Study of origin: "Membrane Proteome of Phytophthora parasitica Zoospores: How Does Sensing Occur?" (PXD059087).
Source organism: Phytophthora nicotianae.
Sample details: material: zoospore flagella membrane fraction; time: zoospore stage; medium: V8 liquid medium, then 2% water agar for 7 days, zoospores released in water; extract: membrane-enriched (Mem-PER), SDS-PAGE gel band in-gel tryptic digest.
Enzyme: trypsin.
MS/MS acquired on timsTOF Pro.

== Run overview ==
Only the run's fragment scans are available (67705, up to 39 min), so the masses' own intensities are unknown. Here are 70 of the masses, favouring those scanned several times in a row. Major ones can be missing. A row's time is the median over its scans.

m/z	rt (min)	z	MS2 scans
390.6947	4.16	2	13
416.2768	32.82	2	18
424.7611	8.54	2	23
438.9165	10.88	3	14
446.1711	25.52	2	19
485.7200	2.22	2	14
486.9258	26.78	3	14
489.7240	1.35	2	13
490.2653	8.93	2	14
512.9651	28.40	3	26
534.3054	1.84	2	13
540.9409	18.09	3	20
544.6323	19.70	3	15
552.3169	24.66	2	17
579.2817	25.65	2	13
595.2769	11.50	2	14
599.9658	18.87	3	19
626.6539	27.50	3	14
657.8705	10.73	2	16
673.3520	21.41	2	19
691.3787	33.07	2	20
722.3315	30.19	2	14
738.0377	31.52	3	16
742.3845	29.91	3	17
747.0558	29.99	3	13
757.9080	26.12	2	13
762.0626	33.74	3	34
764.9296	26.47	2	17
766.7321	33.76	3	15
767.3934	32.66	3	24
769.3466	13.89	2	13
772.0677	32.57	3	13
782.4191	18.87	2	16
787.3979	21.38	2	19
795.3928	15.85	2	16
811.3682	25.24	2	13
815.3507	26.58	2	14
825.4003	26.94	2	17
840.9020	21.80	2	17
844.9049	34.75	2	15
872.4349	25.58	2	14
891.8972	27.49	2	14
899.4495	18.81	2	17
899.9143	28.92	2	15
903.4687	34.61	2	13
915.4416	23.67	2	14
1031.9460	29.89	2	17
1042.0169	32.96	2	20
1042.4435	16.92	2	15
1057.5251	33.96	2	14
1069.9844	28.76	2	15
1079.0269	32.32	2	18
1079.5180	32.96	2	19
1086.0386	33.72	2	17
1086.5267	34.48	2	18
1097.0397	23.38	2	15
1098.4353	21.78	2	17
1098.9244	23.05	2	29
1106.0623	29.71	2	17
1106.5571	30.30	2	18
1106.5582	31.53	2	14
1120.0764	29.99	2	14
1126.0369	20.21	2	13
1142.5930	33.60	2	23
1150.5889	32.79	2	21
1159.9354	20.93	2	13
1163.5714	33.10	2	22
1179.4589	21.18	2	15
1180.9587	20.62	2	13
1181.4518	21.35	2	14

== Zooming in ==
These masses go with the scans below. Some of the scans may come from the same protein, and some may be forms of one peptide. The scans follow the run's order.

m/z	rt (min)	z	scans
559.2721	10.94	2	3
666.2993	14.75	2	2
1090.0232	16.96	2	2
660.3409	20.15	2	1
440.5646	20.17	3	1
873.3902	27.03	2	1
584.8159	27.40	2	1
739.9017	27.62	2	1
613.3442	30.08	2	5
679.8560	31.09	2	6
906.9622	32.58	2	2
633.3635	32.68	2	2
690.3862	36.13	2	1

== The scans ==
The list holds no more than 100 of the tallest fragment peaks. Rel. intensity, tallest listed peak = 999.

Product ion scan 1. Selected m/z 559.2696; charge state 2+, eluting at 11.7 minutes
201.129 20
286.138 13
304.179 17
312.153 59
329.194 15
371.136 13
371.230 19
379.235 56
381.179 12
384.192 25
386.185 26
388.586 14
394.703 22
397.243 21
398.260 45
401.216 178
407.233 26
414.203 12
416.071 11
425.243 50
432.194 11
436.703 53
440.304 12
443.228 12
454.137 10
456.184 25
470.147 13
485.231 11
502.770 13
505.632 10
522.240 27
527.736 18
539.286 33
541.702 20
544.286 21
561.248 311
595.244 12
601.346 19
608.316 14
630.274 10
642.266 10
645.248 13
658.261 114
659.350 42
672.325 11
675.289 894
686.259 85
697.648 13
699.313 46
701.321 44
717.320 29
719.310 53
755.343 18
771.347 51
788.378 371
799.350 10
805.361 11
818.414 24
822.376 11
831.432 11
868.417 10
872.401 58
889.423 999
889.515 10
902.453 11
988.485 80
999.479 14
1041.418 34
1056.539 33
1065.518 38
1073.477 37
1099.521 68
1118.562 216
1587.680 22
What each peak is: y3 (401.216); y4 (561.248); y5 (675.289); y6 (788.378); y7 (889.423); y8 (988.485); b6 (717.320); y3-17 (384.192); y5-17 (658.261); y6-17 (771.347); y7-17 (872.401); y7-17^2+ (436.703); b3-18 (312.153); b4-18 (425.243); b5-18 (539.286); b6-18 (699.313)
Possible sequences:
1. EVTLNC[+57.0215]PER (confidence 99%)
Protein: Axonemal dynein light intermediate polypeptide 1 (AM587_10013630, A0A0W8BZB8)

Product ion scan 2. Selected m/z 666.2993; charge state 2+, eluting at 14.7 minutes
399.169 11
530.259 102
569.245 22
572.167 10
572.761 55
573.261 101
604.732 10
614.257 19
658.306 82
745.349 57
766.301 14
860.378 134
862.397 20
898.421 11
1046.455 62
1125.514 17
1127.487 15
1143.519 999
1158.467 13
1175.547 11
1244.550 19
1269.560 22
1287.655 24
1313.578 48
What each peak is: y4 (530.259); y6 (745.349); y7 (860.378); y8 (1046.455); y9 (1143.519); y10 (1244.550); b5-18 (569.245); int. PWD (399.169); int. PWDSQ (614.257)
Possible sequences:
1. STPWDSQPEER (confidence 99%)
Protein: Uncharacterized protein (L915_20494, W2FR55)

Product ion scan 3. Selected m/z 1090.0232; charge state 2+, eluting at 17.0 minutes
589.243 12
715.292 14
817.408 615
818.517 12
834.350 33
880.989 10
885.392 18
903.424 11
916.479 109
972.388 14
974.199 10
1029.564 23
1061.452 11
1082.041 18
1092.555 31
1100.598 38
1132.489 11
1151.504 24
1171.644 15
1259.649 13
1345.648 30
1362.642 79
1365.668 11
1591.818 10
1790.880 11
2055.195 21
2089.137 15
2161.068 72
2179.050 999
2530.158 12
What each peak is: y7 (817.408); y8 (916.479); y9 (1029.564); y10 (1100.598); y11 (1171.644); y18 (1790.880); b6 (589.243); b9 (834.350); b15 (1362.642); b8-18 (715.292); b13-18 (1132.489); precursor (2179.050)
Possible sequences:
1. ESTAAEGSTSSAALVPQTTENK (confidence 90%)
Protein: Uncharacterized protein (AM587_10004091, A0A0W8DUP0)

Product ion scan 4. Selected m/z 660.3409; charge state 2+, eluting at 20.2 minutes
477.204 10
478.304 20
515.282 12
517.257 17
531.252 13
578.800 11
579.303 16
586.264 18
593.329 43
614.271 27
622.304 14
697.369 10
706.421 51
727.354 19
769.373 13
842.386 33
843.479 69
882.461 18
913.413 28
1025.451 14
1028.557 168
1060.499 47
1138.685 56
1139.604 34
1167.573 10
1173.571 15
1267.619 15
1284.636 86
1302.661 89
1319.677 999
What each peak is: y4 (478.304); y5 (593.329); y6 (706.421); y7 (843.479); y9 (1028.557); y10^2+ (578.800); b4 (477.204); b5 (614.271); b6 (727.354); b7 (842.386); b8 (913.413); b9 (1060.499); b10 (1173.571); y10-17 (1139.604); precursor (1319.677)
Possible sequences:
1. YQGQHLDAFLK (confidence 99%)
Protein: Axonemal dynein light intermediate polypeptide 1 (AM587_10013630, A0A0W8BZB8)

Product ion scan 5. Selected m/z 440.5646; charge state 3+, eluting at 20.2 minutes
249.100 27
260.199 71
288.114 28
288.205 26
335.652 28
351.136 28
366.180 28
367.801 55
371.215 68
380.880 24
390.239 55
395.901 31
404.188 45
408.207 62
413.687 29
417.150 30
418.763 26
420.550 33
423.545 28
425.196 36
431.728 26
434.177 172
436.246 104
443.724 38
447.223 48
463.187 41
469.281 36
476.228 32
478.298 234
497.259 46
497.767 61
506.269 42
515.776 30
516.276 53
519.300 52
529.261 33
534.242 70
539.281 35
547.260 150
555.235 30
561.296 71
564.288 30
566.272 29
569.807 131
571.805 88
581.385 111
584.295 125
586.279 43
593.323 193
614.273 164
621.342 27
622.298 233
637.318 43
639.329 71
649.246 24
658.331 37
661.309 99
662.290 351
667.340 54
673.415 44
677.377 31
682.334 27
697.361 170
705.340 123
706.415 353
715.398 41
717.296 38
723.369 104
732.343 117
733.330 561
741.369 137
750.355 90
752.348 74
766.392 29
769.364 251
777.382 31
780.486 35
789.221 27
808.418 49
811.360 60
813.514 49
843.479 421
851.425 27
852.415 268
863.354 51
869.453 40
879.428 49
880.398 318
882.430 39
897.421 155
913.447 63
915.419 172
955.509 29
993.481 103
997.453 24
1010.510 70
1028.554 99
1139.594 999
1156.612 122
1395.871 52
Same neutral mass as scan 4, at another charge and at about the same time. The peaks in common include that scan's b5, y4, y5, y6, y7 and y9.
What each peak is: y2 (260.199); y4 (478.298); y5 (593.323); y6 (706.415); y7 (843.479); y9 (1028.554); y10 (1156.612); b5 (614.273); y3-17 (390.239); y9-17^2+ (506.269); y10-17 (1139.594); y10-18^2+ (569.807); int. HLD (366.180); int. LDAF (447.223)
Possible sequences:
1. YQGQHLDAFLK (confidence 99%)
Protein: Axonemal dynein light intermediate polypeptide 1 (AM587_10013630, A0A0W8BZB8)

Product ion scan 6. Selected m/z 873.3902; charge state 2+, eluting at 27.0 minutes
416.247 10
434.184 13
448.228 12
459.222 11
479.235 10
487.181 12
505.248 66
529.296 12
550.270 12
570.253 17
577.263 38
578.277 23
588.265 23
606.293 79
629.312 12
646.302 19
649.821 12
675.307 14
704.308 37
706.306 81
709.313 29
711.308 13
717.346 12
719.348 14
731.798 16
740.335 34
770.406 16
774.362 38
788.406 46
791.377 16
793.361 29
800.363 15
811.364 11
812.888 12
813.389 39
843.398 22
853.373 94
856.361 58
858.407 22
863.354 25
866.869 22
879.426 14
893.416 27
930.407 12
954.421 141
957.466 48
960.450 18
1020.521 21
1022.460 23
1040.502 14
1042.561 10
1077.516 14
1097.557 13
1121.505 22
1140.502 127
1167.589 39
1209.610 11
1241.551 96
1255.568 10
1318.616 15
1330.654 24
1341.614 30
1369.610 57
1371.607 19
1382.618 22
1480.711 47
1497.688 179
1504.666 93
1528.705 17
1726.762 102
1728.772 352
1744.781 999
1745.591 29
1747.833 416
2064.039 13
What each peak is: y5 (577.263); y6 (706.306); y7 (853.373); y8 (954.421); y9 (1140.502); y10 (1241.551); y11 (1369.610); y12 (1497.688); b4 (505.248); b5 (606.293); b7 (893.416); b8 (1040.502); y12-18^2+ (740.335); b6-18 (774.362); int. TQQT (459.222)
Possible sequences:
1. FTQQTWTFEEDTGR (confidence 99%)
Protein: Uncharacterized protein (L917_03416, W2LQV0)

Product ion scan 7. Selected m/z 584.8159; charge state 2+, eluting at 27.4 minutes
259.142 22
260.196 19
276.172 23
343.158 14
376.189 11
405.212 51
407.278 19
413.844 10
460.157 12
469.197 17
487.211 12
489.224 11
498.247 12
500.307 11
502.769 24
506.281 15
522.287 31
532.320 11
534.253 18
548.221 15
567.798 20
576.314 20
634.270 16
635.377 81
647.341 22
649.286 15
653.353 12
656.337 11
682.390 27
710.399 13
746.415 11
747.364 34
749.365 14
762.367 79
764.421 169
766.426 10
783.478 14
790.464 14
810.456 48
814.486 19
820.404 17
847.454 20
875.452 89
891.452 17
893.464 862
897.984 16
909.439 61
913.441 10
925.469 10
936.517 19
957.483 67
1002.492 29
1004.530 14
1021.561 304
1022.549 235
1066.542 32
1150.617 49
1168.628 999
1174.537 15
What each peak is: y2 (260.196); y4 (522.287); y5 (635.377); y6 (764.421); y7 (893.464); y8 (1021.561); b2 (276.172); b3 (405.212); b4 (534.253); b5 (647.341); b6 (762.367); b7 (909.439); y6-18 (746.415); y7-18 (875.452); y8-17 (1004.530); y8-17^2+ (502.769); b2-17 (259.142); precursor-17^2+ (576.314); precursor (1168.628); int. LDF (376.189)
Possible sequences:
1. FKEELDFLK (confidence 99%)
Protein: Axonemal dynein light intermediate polypeptide 1 (AM587_10013630, A0A0W8BZB8)

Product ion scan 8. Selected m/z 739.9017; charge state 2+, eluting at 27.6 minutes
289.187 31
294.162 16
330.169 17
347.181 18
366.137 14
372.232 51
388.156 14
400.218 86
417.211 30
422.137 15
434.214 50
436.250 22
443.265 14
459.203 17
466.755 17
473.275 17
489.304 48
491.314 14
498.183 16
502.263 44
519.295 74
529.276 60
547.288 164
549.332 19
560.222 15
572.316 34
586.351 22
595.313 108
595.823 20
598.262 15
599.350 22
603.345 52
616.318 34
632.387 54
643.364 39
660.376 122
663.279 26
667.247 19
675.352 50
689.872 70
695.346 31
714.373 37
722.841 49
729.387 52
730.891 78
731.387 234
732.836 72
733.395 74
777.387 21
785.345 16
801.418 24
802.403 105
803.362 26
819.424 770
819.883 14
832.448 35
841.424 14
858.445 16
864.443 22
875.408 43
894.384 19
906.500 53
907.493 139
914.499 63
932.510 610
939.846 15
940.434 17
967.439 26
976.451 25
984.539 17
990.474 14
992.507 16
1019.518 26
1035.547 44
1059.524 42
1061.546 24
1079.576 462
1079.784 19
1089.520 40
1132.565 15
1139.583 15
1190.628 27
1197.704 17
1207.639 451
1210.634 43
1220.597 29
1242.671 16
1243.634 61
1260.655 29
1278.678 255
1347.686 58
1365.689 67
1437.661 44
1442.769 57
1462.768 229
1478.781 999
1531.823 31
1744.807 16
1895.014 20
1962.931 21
What each peak is: y4 (489.304); y5 (603.345); y7 (819.424); y8 (932.510); y8^2+ (466.755); y9 (1079.576); y10 (1207.639); y11 (1278.678); y12 (1365.689); b4 (400.218); b5 (547.288); b6 (660.376); b9 (990.474); y6-18 (714.373); y7-18 (801.418); y7-17 (802.403); y8-18 (914.499); y9-18 (1061.546); y10-17 (1190.628); y10-18^2+ (595.313); y11-18 (1260.655); y12-18 (1347.686); b5-18 (529.276); b7-18 (729.387); b8-18 (858.445); a5 (519.295); precursor-18^2+ (730.891); precursor-17^2+ (731.387); precursor (1478.781); int. LSE (330.169)
Possible sequences:
1. LSAQFLSENTQLK (confidence 99%)
Protein: TKL protein kinase (L917_09884, W2L2C5)

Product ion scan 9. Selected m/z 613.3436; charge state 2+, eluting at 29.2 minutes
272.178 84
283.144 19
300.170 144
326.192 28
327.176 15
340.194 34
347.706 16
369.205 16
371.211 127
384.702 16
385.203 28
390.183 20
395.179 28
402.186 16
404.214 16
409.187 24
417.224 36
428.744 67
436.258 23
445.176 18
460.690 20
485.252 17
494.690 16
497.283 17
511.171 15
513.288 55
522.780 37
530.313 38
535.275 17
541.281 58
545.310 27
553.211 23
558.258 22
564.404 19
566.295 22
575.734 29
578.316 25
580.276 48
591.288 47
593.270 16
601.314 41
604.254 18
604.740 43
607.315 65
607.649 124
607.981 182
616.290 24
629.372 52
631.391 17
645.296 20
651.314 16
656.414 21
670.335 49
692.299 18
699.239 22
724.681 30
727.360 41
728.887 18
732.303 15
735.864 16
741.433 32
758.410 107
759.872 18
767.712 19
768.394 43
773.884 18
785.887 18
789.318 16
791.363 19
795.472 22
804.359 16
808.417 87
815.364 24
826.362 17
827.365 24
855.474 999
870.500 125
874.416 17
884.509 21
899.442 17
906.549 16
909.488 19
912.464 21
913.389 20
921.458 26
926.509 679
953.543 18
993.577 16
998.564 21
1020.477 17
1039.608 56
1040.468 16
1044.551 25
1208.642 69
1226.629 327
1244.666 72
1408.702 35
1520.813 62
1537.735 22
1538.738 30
What each peak is: y4 (417.224); y5 (530.313); y6 (629.372); y7 (758.410); y8 (855.474); y9 (926.509); y10 (1039.608); b2 (300.170); b3 (371.211); y5-17 (513.288); y9-17 (909.488); a2 (272.178)
Possible sequences:
1. WLAPEVIAGNR (confidence 99%)
Protein: TKL protein kinase (L917_09884, W2L2C5)

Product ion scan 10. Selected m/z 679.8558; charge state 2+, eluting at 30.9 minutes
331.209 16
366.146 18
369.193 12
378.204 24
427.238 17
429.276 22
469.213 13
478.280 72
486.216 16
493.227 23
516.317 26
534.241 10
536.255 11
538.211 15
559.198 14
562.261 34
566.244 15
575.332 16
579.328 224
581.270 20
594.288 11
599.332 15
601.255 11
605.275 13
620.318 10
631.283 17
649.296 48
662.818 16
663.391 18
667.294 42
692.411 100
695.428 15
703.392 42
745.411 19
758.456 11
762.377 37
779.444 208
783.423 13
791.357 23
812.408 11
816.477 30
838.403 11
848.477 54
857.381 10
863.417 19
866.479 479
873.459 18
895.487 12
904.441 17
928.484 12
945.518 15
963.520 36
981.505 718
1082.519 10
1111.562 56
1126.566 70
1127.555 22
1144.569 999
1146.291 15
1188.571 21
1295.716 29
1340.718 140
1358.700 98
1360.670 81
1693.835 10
What each peak is: y3 (331.209); y4 (478.280); y5 (579.328); y6 (692.411); y7 (779.444); y8 (866.479); y9 (981.505); y10 (1144.569); b3 (378.204); b4 (493.227); b6 (667.294); y10-18 (1126.566); b7-18 (762.377); b8-18 (863.417); precursor (1358.700)
Possible sequences:
1. TLYDSSLTFGVR (confidence 99%)
Protein: Axonemal dynein light intermediate polypeptide 1 (AM587_10013630, A0A0W8BZB8)

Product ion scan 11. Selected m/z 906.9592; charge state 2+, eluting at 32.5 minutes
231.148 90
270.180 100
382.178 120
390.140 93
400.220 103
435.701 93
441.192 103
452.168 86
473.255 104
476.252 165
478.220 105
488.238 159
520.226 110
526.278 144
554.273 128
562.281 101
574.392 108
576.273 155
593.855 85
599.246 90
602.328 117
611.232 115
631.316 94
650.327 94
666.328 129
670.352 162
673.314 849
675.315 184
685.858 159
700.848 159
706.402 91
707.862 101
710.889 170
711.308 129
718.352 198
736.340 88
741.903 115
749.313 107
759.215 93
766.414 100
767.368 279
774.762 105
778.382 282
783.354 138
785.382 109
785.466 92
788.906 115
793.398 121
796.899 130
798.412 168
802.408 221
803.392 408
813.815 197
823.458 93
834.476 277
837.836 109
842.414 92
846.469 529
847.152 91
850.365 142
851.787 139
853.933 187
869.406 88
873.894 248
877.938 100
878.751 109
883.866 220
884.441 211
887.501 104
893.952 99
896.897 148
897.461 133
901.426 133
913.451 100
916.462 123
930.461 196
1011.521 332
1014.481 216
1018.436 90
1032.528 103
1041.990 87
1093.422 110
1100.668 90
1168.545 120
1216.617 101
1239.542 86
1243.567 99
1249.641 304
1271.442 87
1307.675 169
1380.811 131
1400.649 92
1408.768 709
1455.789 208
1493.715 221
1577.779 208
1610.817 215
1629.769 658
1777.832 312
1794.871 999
What each peak is: no ion series assigned
Possible sequences: no reliable match

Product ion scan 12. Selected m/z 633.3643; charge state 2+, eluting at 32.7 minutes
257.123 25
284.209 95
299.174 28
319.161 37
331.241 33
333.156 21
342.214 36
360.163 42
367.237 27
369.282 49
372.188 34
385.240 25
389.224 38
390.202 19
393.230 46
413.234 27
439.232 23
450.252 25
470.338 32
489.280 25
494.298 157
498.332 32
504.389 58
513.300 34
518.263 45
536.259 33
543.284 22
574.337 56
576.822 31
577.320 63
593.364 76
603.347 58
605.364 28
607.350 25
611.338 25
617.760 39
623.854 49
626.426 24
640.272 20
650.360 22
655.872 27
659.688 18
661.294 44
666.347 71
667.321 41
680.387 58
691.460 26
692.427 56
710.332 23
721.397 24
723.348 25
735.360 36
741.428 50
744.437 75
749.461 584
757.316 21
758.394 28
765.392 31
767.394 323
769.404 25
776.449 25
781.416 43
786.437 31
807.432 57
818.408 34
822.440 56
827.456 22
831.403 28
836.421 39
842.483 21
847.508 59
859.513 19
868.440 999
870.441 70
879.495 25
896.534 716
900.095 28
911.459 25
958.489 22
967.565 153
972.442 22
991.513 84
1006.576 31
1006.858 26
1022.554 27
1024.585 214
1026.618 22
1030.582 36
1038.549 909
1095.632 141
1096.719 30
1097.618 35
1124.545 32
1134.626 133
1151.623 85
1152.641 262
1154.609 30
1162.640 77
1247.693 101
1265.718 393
What each peak is: y4 (494.298); y5 (593.364); y6 (692.427); y7 (749.461); y8 (896.534); y9 (967.565); y10 (1024.585); y11 (1095.632); y12 (1152.641); y12^2+ (576.822); b4 (299.174); y8-17 (879.495); b11-18 (1030.582); int. GAGA (257.123); int. GAFG (333.156)
Possible sequences:
1. LGAGAFGVVYLAK (confidence 99%)
Protein: TKL protein kinase (L917_09884, W2L2C5)
Likely co-fragmented peptide: LLGITTYLADGK (2+, m/z 632.87): y3 (319.161); y4 (390.202); b5 (498.332); y6 (666.347); y7 (767.394); y8 (868.440); y10 (1038.549)

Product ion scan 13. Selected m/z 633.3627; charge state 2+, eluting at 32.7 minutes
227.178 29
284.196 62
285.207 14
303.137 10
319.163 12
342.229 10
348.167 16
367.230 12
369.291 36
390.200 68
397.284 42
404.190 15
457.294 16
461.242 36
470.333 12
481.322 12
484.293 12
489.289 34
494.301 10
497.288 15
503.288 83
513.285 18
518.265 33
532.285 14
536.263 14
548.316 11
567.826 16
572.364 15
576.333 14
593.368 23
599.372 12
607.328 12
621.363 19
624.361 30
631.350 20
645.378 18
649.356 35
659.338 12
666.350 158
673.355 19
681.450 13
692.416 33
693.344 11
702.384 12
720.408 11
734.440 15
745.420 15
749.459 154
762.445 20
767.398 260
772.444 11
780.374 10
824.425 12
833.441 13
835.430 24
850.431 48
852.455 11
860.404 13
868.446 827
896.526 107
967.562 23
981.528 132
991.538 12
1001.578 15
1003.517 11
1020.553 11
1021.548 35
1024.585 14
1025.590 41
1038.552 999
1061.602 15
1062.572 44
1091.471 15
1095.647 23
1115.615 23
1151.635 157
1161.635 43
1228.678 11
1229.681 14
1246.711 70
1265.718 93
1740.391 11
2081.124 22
The same precursor as scan 12 and at about the same time. Shared peaks include that scan's y4, y5, y7, y8, y9 and y10.
What each peak is: y4 (494.301); y5 (593.368); y7 (749.459); y8 (896.526); y9 (967.562); y9^2+ (484.293); y10 (1024.585); y11^2+ (548.316); b9 (772.444); y5-17 (576.333); precursor-18^2+ (624.361)
Possible sequences:
1. LGAGAFGVVYLAK (confidence 90%)
Protein: TKL protein kinase (L917_09884, W2L2C5)
Likely co-fragmented peptide: LLGITTYLADGK (2+, m/z 632.87): b2 (227.178); b3 (284.196); y3 (319.163); y4 (390.200); b4 (397.284); y5 (503.288); y6 (666.350); b7 (762.445); y7 (767.398); y8 (868.446); y9 (981.528); y10 (1038.552); y11 (1151.635)

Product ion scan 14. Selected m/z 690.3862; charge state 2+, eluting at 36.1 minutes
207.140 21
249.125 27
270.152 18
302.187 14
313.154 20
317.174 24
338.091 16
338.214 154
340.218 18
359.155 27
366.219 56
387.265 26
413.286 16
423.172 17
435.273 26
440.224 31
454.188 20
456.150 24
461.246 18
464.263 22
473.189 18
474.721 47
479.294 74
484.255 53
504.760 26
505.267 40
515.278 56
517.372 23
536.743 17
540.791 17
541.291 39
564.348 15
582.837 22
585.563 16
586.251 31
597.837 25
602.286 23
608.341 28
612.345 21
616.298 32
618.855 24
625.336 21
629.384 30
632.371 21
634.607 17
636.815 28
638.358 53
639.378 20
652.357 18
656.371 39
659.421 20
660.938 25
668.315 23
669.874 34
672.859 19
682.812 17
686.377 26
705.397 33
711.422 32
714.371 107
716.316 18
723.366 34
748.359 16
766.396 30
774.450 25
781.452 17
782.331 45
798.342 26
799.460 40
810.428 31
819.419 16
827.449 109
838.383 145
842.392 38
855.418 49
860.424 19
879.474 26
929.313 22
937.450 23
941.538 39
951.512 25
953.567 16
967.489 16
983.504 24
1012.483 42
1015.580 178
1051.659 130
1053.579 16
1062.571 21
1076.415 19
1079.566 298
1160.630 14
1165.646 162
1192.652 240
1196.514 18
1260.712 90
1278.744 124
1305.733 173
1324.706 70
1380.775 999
What each peak is: no ion series assigned
Possible sequences: unidentified

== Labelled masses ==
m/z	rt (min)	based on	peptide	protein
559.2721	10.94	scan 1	EVTLNC[+57.0215]PER	Axonemal dynein light intermediate polypeptide 1 (A0A0W8BZB8)
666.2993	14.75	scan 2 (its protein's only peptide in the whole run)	STPWDSQPEER	Uncharacterized protein (W2FR55) (rests on one peptide)
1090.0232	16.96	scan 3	ESTAAEGSTSSAALVPQTTENK	Uncharacterized protein (A0A0W8DUP0)
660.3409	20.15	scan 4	YQGQHLDAFLK	Axonemal dynein light intermediate polypeptide 1 (A0A0W8BZB8)
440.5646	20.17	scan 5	YQGQHLDAFLK	Axonemal dynein light intermediate polypeptide 1 (A0A0W8BZB8)
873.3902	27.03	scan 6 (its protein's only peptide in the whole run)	FTQQTWTFEEDTGR	Uncharacterized protein (W2LQV0) (rests on one peptide)
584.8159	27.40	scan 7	FKEELDFLK	Axonemal dynein light intermediate polypeptide 1 (A0A0W8BZB8)
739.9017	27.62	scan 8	LSAQFLSENTQLK	TKL protein kinase (W2L2C5)
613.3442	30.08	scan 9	WLAPEVIAGNR	TKL protein kinase (W2L2C5)
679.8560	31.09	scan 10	TLYDSSLTFGVR	Axonemal dynein light intermediate polypeptide 1 (A0A0W8BZB8)
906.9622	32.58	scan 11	not assigned	-
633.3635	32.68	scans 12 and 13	LGAGAFGVVYLAK	TKL protein kinase (W2L2C5)
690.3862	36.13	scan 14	not assigned	-

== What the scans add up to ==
- Scans 1, 4, 5, 7 and 10: 4 peptides of Axonemal dynein light intermediate polypeptide 1 (AM587_10013630, A0A0W8BZB8). These scans cover residues 376-384, 404-415 and 470-489 of its 502 residues.
- Scans 8, 9, 12 and 13: 3 peptides of TKL protein kinase (L917_09884, W2L2C5). These scans cover residues 176-188, 466-478 and 627-637 of its 734 residues.